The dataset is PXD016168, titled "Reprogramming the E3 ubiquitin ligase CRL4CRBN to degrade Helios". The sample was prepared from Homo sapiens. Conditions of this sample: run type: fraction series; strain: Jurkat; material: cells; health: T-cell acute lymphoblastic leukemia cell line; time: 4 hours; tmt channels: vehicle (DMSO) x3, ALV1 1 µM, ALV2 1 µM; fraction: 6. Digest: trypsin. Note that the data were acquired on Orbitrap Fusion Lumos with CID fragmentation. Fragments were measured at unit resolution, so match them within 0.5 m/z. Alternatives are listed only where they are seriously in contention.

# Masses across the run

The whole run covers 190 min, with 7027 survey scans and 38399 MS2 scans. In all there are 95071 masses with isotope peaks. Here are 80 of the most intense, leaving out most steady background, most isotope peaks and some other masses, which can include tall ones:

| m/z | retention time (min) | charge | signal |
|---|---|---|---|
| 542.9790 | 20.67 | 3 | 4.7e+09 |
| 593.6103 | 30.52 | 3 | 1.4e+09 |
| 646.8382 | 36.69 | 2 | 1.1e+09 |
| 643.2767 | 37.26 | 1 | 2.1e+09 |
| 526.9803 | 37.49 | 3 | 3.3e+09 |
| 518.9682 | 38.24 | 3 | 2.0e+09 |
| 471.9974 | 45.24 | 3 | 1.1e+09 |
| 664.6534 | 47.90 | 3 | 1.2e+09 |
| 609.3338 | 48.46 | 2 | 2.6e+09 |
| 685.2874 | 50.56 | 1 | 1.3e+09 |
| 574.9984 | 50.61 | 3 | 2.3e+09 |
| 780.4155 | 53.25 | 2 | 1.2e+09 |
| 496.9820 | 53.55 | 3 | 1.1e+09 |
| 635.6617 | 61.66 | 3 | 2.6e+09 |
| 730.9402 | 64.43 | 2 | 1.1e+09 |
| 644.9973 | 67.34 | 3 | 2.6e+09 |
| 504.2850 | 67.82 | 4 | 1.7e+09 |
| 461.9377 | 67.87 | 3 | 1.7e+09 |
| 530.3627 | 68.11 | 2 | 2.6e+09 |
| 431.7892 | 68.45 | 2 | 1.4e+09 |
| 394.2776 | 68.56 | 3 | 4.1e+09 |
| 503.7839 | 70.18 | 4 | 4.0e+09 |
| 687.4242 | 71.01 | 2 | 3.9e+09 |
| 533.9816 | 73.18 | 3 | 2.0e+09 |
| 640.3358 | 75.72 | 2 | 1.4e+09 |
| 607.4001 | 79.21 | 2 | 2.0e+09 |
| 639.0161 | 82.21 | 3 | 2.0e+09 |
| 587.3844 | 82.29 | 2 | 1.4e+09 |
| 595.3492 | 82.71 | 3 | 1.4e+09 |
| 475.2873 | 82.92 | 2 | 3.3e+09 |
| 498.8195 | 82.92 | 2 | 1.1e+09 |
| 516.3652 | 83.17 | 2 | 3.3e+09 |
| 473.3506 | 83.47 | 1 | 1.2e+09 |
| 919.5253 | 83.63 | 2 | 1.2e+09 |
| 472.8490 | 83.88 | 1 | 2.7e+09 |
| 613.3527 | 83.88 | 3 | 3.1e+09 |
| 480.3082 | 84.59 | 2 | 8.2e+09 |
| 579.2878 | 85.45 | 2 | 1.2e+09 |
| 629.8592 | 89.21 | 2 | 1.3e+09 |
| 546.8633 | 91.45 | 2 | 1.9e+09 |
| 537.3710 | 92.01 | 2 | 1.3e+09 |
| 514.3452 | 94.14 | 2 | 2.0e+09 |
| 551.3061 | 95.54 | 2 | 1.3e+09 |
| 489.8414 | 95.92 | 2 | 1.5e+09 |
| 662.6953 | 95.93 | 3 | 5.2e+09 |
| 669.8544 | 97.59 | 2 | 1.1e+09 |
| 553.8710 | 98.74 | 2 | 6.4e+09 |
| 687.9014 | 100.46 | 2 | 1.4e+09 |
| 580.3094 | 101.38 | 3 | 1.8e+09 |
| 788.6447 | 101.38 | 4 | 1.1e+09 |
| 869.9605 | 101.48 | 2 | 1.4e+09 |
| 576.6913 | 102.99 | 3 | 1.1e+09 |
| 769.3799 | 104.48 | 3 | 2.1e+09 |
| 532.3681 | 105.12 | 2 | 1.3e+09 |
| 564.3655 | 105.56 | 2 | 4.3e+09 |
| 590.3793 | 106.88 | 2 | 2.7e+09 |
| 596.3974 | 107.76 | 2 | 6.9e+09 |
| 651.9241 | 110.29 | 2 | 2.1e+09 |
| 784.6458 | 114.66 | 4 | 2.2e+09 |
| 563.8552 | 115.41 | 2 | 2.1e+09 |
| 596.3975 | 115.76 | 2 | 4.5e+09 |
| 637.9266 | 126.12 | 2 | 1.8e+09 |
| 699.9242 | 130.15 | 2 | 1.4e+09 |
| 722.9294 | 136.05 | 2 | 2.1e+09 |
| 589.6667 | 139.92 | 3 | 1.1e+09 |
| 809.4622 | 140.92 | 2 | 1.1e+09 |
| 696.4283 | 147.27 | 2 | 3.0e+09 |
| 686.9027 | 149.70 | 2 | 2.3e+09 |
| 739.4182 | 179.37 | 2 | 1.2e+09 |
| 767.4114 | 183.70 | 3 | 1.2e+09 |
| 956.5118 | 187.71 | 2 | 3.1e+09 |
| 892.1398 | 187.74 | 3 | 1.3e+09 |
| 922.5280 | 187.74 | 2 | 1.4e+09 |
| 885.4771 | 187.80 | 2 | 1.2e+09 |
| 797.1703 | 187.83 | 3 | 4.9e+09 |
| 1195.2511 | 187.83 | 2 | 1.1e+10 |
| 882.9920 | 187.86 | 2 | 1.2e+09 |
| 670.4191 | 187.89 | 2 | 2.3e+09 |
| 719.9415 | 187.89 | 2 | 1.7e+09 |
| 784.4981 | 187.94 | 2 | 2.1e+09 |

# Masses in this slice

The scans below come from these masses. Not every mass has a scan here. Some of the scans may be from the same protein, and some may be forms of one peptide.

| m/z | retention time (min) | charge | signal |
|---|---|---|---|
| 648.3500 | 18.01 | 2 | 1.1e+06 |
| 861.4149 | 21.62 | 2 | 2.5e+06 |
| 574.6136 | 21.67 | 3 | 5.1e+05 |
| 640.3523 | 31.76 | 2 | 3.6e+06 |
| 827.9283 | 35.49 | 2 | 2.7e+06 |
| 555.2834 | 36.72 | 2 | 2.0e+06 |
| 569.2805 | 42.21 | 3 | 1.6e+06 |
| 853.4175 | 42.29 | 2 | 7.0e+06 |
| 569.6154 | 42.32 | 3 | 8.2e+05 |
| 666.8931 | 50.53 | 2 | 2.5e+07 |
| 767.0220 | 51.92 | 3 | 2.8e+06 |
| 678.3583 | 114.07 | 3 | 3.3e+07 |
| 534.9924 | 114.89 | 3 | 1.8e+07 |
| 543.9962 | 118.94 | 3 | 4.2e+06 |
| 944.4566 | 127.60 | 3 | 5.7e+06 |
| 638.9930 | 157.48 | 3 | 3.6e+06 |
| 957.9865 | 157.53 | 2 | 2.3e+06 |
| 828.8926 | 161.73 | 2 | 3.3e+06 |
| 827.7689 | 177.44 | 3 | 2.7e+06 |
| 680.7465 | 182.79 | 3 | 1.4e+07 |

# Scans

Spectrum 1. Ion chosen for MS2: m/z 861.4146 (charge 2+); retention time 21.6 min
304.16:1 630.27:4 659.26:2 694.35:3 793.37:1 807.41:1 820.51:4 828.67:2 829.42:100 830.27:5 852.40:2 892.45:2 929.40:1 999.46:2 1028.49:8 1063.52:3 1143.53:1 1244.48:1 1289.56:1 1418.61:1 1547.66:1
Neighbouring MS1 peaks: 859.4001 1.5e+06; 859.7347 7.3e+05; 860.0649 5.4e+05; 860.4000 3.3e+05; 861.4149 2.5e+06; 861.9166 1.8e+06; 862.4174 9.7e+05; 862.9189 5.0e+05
Assigned peaks: y2 +ER (304.16), y5 +PEE (659.26), y9 (1028.49), b4 (694.35), b5 +V (793.37), b6 +V (892.45), b8 +GN (1063.52), b10 +PE (1289.56), b11 +E (1418.61), b12 +E (1547.66)
Proposed peptides:
#1 [TMT6plex]-TM[Oxidation]TDVVGNPEEER, 99%
From: SWI/SNF-related matrix-associated actin-dependent regulator of chromatin subfamily D member 1 (SMARCD1, Q96GM5)

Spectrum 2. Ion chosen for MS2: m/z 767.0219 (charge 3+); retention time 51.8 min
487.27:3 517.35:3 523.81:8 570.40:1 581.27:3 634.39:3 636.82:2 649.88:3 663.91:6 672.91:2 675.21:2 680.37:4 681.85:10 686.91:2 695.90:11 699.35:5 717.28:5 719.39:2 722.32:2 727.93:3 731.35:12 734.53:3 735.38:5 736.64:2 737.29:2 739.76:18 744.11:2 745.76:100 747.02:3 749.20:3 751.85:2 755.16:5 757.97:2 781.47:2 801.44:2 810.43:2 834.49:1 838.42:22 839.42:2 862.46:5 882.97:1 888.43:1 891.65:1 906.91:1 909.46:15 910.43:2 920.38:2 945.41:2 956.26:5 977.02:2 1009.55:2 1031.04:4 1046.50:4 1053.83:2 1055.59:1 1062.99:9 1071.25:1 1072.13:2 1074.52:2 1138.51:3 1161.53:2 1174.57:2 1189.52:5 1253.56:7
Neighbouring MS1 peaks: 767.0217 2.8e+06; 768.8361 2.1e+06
Assigned peaks: y5 (517.35), y6 +Y (680.37), y7 +T (781.47), y8 +G (838.42), y9 +A (909.46), y10 +H (1046.50), y10²⁺ (523.81), y11 +D (1161.53), y11²⁺ (581.27), y13²⁺ +M[Oxidation]E (719.39), b2 +[TMT6plex]-QE (487.27), b3 +F (634.39), b5 +EV (862.46), b7 +M[Oxidation]E (1138.51), b8 +D (1253.56), b9²⁺ +H (695.90), b10²⁺ +A (731.35), b14²⁺ (920.38), b15²⁺ +L (977.02), b17²⁺ +GD (1062.99), a4 (735.38), y8 13C (839.42), y9 13C (910.43)
Proposed peptides:
#1 [TMT6plex]-QEFEVM[Oxidation]EDHAGTYGLGDR, 99%
From: Microtubule-associated protein tau (MAPT, P10636)

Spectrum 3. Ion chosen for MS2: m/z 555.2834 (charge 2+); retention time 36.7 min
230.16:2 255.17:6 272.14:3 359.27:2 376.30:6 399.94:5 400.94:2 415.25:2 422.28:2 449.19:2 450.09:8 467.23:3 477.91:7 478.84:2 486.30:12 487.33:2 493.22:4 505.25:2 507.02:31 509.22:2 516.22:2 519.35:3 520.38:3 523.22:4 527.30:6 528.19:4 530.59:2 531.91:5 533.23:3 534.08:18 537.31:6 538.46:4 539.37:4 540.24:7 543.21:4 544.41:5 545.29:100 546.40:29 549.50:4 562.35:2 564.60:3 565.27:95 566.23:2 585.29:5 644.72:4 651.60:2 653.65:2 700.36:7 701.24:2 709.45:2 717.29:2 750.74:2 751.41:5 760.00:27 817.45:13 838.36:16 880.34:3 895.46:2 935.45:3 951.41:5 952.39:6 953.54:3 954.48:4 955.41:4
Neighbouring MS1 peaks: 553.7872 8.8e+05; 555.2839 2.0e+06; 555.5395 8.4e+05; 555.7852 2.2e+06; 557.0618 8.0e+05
Assigned peaks: y2 +PR (272.14), y3 +S (359.27), y4 +W (545.29), b2 +[TMT6plex]-GY (450.09), b3 +D (565.27), b4 +W (751.41), b5 +S (838.36), b6 +P (935.45), y2-NH3 (255.17), y4-H2O (527.30), a2 (422.28), a3 (537.31), b3 13C (566.23)
Proposed peptides:
#1 [TMT6plex]-GYDWSPR, 98%
From: Carbohydrate sulfotransferase 12 (CHST12, Q9NRB3)

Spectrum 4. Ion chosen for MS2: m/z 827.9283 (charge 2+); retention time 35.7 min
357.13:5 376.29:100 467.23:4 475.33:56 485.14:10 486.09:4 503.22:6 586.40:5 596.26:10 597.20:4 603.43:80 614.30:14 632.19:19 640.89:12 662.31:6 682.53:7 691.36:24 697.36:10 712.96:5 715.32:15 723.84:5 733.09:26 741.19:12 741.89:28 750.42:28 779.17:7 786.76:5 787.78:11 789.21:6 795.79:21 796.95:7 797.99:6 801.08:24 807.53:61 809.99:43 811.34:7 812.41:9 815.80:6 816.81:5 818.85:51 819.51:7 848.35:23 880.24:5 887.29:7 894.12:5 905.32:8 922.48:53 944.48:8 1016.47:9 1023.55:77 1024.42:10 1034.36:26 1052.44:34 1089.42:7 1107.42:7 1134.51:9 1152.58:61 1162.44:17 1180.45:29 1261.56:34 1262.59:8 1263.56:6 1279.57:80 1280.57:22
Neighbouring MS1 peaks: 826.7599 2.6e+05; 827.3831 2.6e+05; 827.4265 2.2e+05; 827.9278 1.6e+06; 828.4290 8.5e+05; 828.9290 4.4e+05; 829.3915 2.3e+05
Assigned peaks: y1 +K[TMT6plex] (376.29), y2 +V (475.33), y3 +Q (603.43), y4 +F (750.42), y5 +G (807.53), y6 +D (922.48), y7 +T (1023.55), y8 +E (1152.58), y9²⁺ +Q (640.89), y10²⁺ +T (691.36), y11²⁺ +T (741.89), b5 (503.22), b6 +E (632.19), b8 +TD (848.35), b9 +G (905.32), b10 +F (1052.44), b11 +Q (1180.45), b12 +V (1279.57), y3-NH3 (586.40), y8-H2O (1134.51), b4-H2O (357.13), b5-H2O (485.14), b6-H2O (614.30), b7-H2O (715.32), b9-H2O (887.29), b10-H2O (1034.36), b11-H2O (1162.44), b12-H2O (1261.56), precursor-H2O²⁺ (818.85), b5-H2O 13C (486.09), y7 13C (1024.42)
Proposed peptides:
#1 TATTQETDGFQVK[TMT6plex], 99%
From: SWI/SNF-related matrix-associated actin-dependent regulator of chromatin subfamily D member 1 (SMARCD1, Q96GM5)

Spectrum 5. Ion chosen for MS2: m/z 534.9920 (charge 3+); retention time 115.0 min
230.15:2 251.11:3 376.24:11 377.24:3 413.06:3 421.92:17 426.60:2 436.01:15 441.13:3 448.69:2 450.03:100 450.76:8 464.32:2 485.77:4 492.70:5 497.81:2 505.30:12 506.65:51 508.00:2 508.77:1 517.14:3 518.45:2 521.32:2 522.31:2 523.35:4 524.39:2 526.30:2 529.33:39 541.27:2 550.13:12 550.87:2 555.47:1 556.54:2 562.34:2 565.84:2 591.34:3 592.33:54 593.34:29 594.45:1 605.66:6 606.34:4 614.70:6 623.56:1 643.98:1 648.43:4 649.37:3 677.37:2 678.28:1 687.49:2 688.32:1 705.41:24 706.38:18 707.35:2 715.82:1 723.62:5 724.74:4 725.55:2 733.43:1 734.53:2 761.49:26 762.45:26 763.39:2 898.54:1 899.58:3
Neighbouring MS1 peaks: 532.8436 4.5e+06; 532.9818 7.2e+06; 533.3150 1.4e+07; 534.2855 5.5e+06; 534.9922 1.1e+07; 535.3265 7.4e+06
Assigned peaks: y1 +K[TMT6plex] (376.24), y2 +Q[Deamidated] (505.30), y3 +S (592.33), y4 +L (705.41), y5²⁺ +H (421.92), b3 +[TMT6plex]-TLF (591.34), b4 +G (648.43), b5 +L (761.49), b6 +H (898.54), b6²⁺ (450.03), b8²⁺ +LS (550.13), y4-H2O (687.49), y7²⁺ or b7²⁺ (506.65), precursor-H2O³⁺ (529.33), y1 13C (377.24)
Proposed peptides:
#1 [TMT6plex]-TLFGLHLSQ[Deamidated]K[TMT6plex], 99%
From: Bifunctional purine biosynthesis protein ATIC (ATIC, P31939)

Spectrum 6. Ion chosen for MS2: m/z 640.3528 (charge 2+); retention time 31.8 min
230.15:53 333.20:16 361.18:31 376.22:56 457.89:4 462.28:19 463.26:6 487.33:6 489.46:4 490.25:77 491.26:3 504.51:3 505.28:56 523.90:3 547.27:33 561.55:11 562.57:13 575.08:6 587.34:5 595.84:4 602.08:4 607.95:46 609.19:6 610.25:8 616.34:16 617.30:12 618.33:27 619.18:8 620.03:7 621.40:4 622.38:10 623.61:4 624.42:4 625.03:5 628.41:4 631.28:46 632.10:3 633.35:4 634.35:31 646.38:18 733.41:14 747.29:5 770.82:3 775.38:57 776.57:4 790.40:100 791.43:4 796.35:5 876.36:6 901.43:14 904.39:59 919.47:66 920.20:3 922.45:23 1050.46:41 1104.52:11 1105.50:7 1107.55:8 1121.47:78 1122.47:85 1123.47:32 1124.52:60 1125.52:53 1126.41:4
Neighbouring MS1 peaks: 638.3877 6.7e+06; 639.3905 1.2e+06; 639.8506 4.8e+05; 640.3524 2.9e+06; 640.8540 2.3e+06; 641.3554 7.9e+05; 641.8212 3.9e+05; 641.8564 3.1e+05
Assigned peaks: y1 +K[TMT6plex] (376.22), y2 +E (505.28), y3 +E (634.35), y4 +V (733.41), y5 +G (790.40), y6 +E (919.47), b1 +[TMT6plex]-M (361.18), b2 +E (490.25), b3 +G (547.27), b4 +V (646.38), b5 +E (775.38), b6 +E (904.39), y2-H2O (487.33), y3-H2O (616.34), y6-H2O (901.43), b4-H2O (628.41), a1 (333.20), a2 (462.28), a4 (618.33), precursor-H2O²⁺ (631.28), b2 13C (491.26), b5 13C (776.57), y5 13C (791.43)
Proposed peptides:
#1 [TMT6plex]-MEGVEEK[TMT6plex], 99%
From: Large ribosomal subunit protein uL30 (RPL7, P18124)

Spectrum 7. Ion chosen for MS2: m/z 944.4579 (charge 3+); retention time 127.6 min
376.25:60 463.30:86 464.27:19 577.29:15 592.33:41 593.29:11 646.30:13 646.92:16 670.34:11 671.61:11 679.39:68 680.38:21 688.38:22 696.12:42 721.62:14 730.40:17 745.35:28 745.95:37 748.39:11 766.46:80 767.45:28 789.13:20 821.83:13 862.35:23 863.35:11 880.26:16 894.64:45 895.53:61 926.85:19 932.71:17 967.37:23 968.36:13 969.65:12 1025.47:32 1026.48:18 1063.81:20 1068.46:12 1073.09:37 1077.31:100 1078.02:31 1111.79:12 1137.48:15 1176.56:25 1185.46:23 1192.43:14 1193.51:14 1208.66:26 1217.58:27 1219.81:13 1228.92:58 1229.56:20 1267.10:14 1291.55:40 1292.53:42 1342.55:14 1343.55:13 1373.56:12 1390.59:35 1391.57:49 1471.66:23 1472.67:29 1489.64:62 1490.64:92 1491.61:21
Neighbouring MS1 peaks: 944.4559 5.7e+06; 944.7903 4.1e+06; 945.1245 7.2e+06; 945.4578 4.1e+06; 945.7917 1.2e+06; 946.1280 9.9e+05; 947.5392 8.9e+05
Assigned peaks: y1 +K[TMT6plex] (376.25), y2 +S (463.30), y3 +E (592.33), y4 +S (679.39), y5 +S (766.46), y6 +Q (894.64), y7 +M (1025.47), y10 +STE (1342.55), y11²⁺ +V (721.62), b6 (688.38), b10 (1192.43), b11 +V (1291.55), b11²⁺ (646.30), b12 +V (1390.59), b12²⁺ (696.12), b13 +V (1489.64), b13²⁺ (745.35), b14²⁺ +S (789.13), b17²⁺ +TEM (969.65), b19²⁺ +QS (1077.31), b21²⁺ +SE (1185.46), b22²⁺ +S (1228.92), y5-H2O (748.39), b6-H2O (670.34), b13-H2O (1471.66), y8-NH3 or y18²⁺ (1137.48), y2 13C (464.27), y3 13C (593.29), y4 13C (680.38), y5 13C (767.45), y7 13C (1026.48), y10 13C (1343.55)
Proposed peptides:
#1 VTVVC[Carbamidomethyl]EPEDYVVVSTEMQSSESK[TMT6plex], 99%
From: Bifunctional purine biosynthesis protein ATIC (ATIC, P31939)

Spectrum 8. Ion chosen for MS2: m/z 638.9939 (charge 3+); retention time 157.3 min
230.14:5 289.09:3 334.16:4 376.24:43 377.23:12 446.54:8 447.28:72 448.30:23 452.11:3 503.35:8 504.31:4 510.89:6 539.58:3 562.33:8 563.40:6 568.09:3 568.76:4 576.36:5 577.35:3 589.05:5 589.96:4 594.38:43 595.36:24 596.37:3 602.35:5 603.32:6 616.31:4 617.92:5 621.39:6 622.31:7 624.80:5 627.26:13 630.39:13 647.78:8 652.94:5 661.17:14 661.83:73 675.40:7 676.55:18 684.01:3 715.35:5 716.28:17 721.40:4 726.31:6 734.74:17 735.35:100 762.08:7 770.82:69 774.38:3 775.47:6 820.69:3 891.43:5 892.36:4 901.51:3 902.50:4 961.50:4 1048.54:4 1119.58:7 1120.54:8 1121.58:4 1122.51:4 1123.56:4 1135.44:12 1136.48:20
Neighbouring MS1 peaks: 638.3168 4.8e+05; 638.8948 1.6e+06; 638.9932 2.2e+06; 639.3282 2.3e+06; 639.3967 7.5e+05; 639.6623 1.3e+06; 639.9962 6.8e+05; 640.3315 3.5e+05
Assigned peaks: y1 +K[TMT6plex] (376.24), y2 +A (447.28), y3 +F (594.38), b6 (891.43), b6²⁺ (446.54), b7²⁺ +E (510.89), b8 +D (1135.44), b9²⁺ +W (661.17), b10²⁺ +F (734.74), b11²⁺ +A (770.82), y7-NH3 (1136.48), y1 13C (377.23), y2 13C (448.30)
Proposed peptides:
#1 [TMT6plex]-TASSWEEDWFAK[TMT6plex], 99%
From: Carbohydrate sulfotransferase 12 (CHST12, Q9NRB3)

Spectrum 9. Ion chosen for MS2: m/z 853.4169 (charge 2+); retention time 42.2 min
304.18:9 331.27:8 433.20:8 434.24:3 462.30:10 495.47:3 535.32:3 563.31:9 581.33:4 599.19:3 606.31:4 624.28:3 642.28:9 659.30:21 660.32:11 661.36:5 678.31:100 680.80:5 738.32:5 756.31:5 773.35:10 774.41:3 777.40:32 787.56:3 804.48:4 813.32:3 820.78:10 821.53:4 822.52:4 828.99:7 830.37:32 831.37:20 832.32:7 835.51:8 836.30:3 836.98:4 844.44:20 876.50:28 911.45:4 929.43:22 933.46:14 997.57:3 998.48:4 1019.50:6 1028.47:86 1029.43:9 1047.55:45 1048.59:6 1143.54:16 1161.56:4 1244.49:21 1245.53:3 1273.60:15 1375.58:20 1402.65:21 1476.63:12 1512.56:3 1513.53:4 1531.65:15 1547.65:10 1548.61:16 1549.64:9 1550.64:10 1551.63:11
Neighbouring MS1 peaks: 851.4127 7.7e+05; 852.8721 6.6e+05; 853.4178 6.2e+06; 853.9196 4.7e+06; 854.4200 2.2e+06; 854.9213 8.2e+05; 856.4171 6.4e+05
Relative to scan 1, this peptide measures about 16.00 Da lighter. Recurring here: scan 1's y2, y5 and y9. Shifted by that mass: scan 1's b4 to 678.31, b5 to 777.40, b6 to 876.50, b8 to 1047.55, b10 to 1273.60.
Assigned peaks: y2 +ER (304.18), y3 +E (433.20), y5 +PE (659.30), y6 +N (773.35), y7 +G (830.37), y8 +V (929.43), y9 +V (1028.47), y10 +D (1143.54), y11 +T (1244.49), y12 +M (1375.58), b1 +[TMT6plex]-T (331.27), b2 +M (462.30), b3 +T (563.31), b4 +D (678.31), b5 +V (777.40), b6 +V (876.50), b7 +G (933.46), b8 +N (1047.55), b10 +PE (1273.60), b11 +E (1402.65), b12 +E (1531.65), y5-NH3 (642.28), y6-NH3 (756.31), y7-NH3 (813.32), y8-H2O (911.45), a3 (535.32), a8 (1019.50), precursor-H2O²⁺ (844.44), y6 13C (774.41), y7 13C (831.37), y9 13C (1029.43), b8 13C (1048.59), y11 13C (1245.53)
Proposed peptides:
#1 [TMT6plex]-TMTDVVGNPEEER, 99%
From: SWI/SNF-related matrix-associated actin-dependent regulator of chromatin subfamily D member 1 (SMARCD1, Q96GM5)

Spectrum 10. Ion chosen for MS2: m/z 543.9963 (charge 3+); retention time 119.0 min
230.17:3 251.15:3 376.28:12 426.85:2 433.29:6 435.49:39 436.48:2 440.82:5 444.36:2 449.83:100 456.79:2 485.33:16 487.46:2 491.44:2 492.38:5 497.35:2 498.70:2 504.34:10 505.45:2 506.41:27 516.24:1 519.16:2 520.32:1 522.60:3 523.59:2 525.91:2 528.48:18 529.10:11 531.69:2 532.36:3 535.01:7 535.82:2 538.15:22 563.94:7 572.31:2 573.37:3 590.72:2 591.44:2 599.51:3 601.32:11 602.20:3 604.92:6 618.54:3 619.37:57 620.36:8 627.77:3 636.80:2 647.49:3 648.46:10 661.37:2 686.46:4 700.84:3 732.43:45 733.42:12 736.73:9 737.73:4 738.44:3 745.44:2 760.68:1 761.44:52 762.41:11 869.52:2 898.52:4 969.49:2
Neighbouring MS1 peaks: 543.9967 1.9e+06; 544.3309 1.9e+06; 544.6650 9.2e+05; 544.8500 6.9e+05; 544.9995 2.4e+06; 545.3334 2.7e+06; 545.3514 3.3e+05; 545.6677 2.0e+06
Compared with scan 5, this peptide measures about 27.01 Da heavier. Shared peaks include that scan's b3, b4, b5, b6, b6²⁺ and y1. Moved by the same mass, divided by the ion's charge: that scan's b8²⁺ to 563.94, y3 to 619.37, y4 to 732.43, y5²⁺ to 435.49.
Assigned peaks: y1 +K[TMT6plex] (376.28), y2 +Q (504.34), y3 +S[Formyl] (619.37), y4 +L (732.43), y5 +H (869.52), y5²⁺ (435.49), b3 +[TMT6plex]-TLF (591.44), b4 +G (648.46), b5 +L (761.44), b6 +H (898.52), b6²⁺ (449.83), b7²⁺ +L (506.41), b8²⁺ +S[Formyl] (563.94), b9²⁺ +Q (627.77), y3-H2O (601.32), b3-H2O (573.37), b6-H2O²⁺ (440.82), precursor-H2O³⁺ (538.15), y2 13C (505.45), y3-H2O 13C (602.20), y4 13C (733.42), b5 13C (762.41)
Proposed peptides:
#1 [TMT6plex]-TLFGLHLS[Formyl]QK[TMT6plex], 90%
From: Bifunctional purine biosynthesis protein ATIC (ATIC, P31939)

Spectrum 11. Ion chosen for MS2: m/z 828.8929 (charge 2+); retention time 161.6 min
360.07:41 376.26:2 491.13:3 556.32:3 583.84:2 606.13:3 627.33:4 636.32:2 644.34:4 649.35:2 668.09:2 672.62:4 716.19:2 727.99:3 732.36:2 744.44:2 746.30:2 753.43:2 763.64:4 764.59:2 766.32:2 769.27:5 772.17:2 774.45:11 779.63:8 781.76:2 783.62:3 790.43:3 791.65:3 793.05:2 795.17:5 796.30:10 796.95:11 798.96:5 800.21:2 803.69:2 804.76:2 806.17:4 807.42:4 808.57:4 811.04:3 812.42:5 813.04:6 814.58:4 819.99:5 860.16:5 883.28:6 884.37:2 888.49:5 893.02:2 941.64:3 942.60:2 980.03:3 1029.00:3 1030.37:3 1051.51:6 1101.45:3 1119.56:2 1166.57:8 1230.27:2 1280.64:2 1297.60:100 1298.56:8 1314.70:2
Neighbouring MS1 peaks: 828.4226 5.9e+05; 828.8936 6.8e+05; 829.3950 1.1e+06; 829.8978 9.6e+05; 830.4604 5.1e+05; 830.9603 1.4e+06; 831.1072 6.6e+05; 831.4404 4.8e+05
Assigned peaks: y3 +PED (360.07), y4 +M (491.13), y5 +D (606.13), y6 +Y (769.27), y7 +N (883.28), y8 +F (1030.37), y9 +A (1101.45), b3 +[TMT6plex]-VNI (556.32), b4 +A (627.33), b5 +F (774.45), b6 +N (888.49), b7 +Y (1051.51), b8 +D (1166.57), b9 +M (1297.60), b9-NH3 (1280.64), precursor-H2O²⁺ (819.99), y7 13C (884.37), b9 13C (1298.56)
Proposed peptides:
#1 [TMT6plex]-VNIAFNYDMPED, 99%
From: Spliceosome RNA helicase DDX39B (DDX39B, Q13838)

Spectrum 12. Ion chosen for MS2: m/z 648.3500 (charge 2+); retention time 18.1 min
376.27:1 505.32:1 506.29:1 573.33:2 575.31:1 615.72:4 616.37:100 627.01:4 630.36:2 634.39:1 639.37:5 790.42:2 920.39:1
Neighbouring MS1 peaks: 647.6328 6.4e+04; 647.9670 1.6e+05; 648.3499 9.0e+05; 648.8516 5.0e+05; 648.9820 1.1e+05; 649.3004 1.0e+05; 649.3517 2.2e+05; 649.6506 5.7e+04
Compared with scan 6, this peptide measures about 15.99 Da heavier. Recurring here: that scan's y1, y2 and y5. Shifted by that mass: that scan's b6 to 920.39.
Assigned peaks: y1 +K[TMT6plex] (376.27), y2 +E (505.32), y5 +GVE (790.42), b6 (920.39), y3-H2O (616.37), precursor-H2O²⁺ (639.37)
Proposed peptides:
#1 [TMT6plex]-M[Oxidation]EGVEEK[TMT6plex], 98%
From: Large ribosomal subunit protein uL30 (RPL7, P18124)

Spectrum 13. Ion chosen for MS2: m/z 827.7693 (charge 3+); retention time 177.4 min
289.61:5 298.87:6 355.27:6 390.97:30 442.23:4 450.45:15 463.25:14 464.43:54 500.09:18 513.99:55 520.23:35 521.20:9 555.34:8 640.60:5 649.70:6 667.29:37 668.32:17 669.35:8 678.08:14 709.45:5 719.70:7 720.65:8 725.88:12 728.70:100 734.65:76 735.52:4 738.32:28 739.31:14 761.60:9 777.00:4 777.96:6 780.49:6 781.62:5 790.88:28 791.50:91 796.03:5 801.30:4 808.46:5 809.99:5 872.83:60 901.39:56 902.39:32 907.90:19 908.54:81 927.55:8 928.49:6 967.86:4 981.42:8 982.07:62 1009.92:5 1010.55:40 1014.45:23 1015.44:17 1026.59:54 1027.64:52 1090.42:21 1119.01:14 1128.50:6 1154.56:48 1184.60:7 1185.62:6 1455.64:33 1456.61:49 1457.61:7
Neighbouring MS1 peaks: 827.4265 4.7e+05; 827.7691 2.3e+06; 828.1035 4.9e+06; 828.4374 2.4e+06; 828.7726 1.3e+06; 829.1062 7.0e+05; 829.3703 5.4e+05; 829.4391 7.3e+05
Assigned peaks: y4 (463.25), y5 +G (520.23), y6 +F (667.29), y7 +A (738.32), y8 +Y (901.39), y9 +I (1014.45), y11 +GL (1184.60), y14 +PSS (1455.64), y14²⁺ (728.70), y15²⁺ +V (777.96), b3²⁺ +[TMT6plex]-QHT (298.87), b4 +L (709.45), b4²⁺ (355.27), b5 +A (780.49), b5²⁺ (390.97), b6 +F (927.55), b6²⁺ (464.43), b7 +V (1026.59), b7²⁺ (513.99), b11²⁺ (678.08), b12²⁺ +L (734.65), b13²⁺ +I (790.88), b14²⁺ +Y (872.83), b15²⁺ +A (907.90), b16²⁺ +F (981.42), b17²⁺ +G (1010.55), b18²⁺ +C[Carbamidomethyl] (1090.42), b19²⁺ +G (1119.01), b20²⁺ +A (1154.56), y10-H2O²⁺ (555.34), b12-NH3²⁺ or b12-H2O²⁺ (725.88), y5 13C (521.20), y6 13C (668.32), y7 13C (739.31), y8 13C (902.39), b6 13C (928.49), y9 13C (1015.44), y11 13C (1185.62)
Proposed peptides:
#1 [TMT6plex]-QHTLAFVPSSGLIYAFGC[Carbamidomethyl]GAR, 99%
From: Probable E3 ubiquitin-protein ligase HERC3 (HERC3, Q15034)

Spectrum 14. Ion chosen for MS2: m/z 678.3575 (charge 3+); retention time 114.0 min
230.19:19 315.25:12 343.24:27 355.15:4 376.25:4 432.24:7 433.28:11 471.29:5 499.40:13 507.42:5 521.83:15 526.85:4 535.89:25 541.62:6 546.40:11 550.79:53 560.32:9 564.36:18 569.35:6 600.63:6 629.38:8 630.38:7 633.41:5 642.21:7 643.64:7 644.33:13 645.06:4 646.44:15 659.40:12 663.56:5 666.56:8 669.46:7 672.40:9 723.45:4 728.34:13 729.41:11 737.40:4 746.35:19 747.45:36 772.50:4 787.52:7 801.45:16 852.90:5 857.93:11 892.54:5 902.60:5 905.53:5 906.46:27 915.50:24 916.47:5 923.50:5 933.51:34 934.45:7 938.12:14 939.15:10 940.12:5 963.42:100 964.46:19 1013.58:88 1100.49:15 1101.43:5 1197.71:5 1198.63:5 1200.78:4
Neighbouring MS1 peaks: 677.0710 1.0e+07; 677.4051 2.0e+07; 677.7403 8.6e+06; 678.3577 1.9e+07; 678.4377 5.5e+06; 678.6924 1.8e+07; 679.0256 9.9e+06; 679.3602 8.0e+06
Assigned peaks: y4 (432.24), y5 +Q (560.32), y6 +V (659.40), y7 +S (746.35), y8 +C[Carbamidomethyl] (906.46), y9 +G (963.42), y10 +H (1100.49), y10²⁺ (550.79), y15²⁺ (852.90), b3 +[TMT6plex]-VAV (499.40), b4 +F (646.44), b5 +T (747.45), b6 +W (933.51), b7²⁺ +H (535.89), b8²⁺ +G (564.36), b11²⁺ +C[Carbamidomethyl]SV (737.40), b12²⁺ +Q (801.45), b13²⁺ +L (857.93), b6-H2O (915.50), b14-H2O²⁺ (892.54), a3 (471.29), a6 (905.53), b11-H2O²⁺ or y7-H2O (728.34), precursor-H2O³⁺ (672.40), b6-H2O 13C (916.47), b6 13C (934.45), y9 13C (964.46), y10 13C (1101.43)
Proposed peptides:
#1 [TMT6plex]-VAVFTWHGC[Carbamidomethyl]SVQLSGR, 99%
From: Polyribonucleotide 5'-hydroxyl-kinase Clp1 (CLP1, Q92989)

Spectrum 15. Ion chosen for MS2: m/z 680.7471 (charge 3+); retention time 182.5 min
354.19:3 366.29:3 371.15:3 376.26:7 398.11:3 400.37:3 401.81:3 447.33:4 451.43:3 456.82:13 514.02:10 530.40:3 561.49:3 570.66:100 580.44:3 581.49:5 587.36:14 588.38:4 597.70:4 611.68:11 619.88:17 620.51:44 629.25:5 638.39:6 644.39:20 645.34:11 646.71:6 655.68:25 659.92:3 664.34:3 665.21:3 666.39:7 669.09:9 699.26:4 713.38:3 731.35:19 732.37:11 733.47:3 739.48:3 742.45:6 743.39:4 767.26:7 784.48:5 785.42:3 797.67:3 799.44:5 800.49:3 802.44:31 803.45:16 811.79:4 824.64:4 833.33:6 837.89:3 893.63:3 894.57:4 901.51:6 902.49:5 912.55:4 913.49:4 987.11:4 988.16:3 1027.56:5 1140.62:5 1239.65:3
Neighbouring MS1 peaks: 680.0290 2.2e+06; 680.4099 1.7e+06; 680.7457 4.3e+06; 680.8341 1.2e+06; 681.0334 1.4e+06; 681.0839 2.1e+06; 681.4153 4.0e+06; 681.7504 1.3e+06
Assigned peaks: y1 +K[TMT6plex] (376.26), y2 +A (447.33), y4 +GT[Dehydrated] (587.36), y5 +G (644.39), y6 +S (731.35), y7 +A (802.44), y8 +V (901.51), y8²⁺ (451.43), b5 (742.45), b6 +G (799.44), b7 +L (912.55), b7²⁺ (456.82), b8²⁺ +N (514.02), b9²⁺ +L (570.66), b10²⁺ +V (619.88), b11²⁺ +A (655.68), y6-H2O (713.38), y7-H2O (784.48), b7-H2O (894.57), y4 13C (588.38), y6 13C (732.37), b5 13C (743.39), b6 13C (800.49), y7 13C (803.45)
Proposed peptides:
#1 [TMT6plex]-NLTALGLNLVASGGT[Dehydrated]AK[TMT6plex], 90%
From: Bifunctional purine biosynthesis protein ATIC (ATIC, P31939)

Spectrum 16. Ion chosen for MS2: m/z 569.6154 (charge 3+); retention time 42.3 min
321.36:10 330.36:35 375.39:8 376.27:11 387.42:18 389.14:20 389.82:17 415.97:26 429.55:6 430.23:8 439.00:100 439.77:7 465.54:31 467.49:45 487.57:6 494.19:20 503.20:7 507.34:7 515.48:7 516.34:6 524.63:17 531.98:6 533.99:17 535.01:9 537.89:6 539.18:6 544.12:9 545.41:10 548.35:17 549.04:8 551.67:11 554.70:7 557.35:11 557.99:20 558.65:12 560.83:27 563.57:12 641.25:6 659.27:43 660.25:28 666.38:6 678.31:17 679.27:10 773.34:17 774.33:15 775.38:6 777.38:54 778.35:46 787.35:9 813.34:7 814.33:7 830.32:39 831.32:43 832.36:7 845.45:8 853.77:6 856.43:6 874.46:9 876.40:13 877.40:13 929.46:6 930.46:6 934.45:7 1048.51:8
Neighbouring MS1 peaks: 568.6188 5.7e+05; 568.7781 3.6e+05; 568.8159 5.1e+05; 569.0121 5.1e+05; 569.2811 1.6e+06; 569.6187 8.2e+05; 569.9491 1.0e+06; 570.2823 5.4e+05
Assigned peaks: y5 (659.27), y5²⁺ (330.36), y6 +N (773.34), y6²⁺ (387.42), y7 +G (830.32), y7²⁺ (415.97), y8 +V (929.46), y8²⁺ (465.54), b4 (678.31), b5 +V (777.38), b6 +V (876.40), b6²⁺ (439.00), b7²⁺ +G (467.49), y5-H2O (641.25), y7-NH3 (813.34)
Proposed peptides:
#1 [TMT6plex]-TMTDVVGNPEEER via the M+1 peak, 95%
From: SWI/SNF-related matrix-associated actin-dependent regulator of chromatin subfamily D member 1 (SMARCD1, Q96GM5)

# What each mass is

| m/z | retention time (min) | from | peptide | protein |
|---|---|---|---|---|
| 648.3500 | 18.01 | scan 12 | [TMT6plex]-M[Oxidation]EGVEEK[TMT6plex] | RPL7 |
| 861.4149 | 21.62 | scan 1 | [TMT6plex]-TM[Oxidation]TDVVGNPEEER | SMARCD1 |
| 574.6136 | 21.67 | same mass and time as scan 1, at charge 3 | [TMT6plex]-TM[Oxidation]TDVVGNPEEER | SMARCD1 |
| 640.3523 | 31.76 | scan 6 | [TMT6plex]-MEGVEEK[TMT6plex] | RPL7 |
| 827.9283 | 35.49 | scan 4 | TATTQETDGFQVK[TMT6plex] | SMARCD1 |
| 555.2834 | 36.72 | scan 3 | [TMT6plex]-GYDWSPR | CHST12 |
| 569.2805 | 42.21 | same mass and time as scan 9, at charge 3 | [TMT6plex]-TMTDVVGNPEEER | SMARCD1 |
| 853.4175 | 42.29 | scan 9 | [TMT6plex]-TMTDVVGNPEEER | SMARCD1 |
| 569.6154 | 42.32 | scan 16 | [TMT6plex]-TMTDVVGNPEEER via the M+1 peak | SMARCD1 |
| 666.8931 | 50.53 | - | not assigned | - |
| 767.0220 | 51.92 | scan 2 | [TMT6plex]-QEFEVM[Oxidation]EDHAGTYGLGDR | MAPT |
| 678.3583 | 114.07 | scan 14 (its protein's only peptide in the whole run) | [TMT6plex]-VAVFTWHGC[Carbamidomethyl]SVQLSGR | CLP1 (rests on one peptide) |
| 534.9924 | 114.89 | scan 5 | [TMT6plex]-TLFGLHLSQ[Deamidated]K[TMT6plex] | ATIC |
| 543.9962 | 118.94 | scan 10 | [TMT6plex]-TLFGLHLS[Formyl]QK[TMT6plex] | ATIC |
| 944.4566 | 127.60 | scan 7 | VTVVC[Carbamidomethyl]EPEDYVVVSTEMQSSESK[TMT6plex] | ATIC |
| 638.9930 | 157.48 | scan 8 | [TMT6plex]-TASSWEEDWFAK[TMT6plex] | CHST12 |
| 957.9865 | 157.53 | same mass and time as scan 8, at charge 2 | [TMT6plex]-TASSWEEDWFAK[TMT6plex] | CHST12 |
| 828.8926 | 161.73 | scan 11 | [TMT6plex]-VNIAFNYDMPED | DDX39B |
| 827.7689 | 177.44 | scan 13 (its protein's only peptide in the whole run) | [TMT6plex]-QHTLAFVPSSGLIYAFGC[Carbamidomethyl]GAR | HERC3 (rests on one peptide) |
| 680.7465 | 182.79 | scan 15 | [TMT6plex]-NLTALGLNLVASGGT[Dehydrated]AK[TMT6plex] | ATIC |

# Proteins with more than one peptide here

- Scans 1, 4, 9 and 16: 2 peptides of SWI/SNF-related matrix-associated actin-dependent regulator of chromatin subfamily D member 1 (SMARCD1, Q96GM5). These scans cover residues 261-273 and 465-477 of its 515 residues.
- Scans 3 and 8: 2 peptides of Carbohydrate sulfotransferase 12 (CHST12, Q9NRB3). These scans cover residues 103-109 and 372-383 of its 414 residues.
- Scans 5, 7, 10 and 15: 3 peptides of Bifunctional purine biosynthesis protein ATIC (ATIC, P31939). These scans cover residues 23-39, 142-164 and 380-389 of its 592 residues.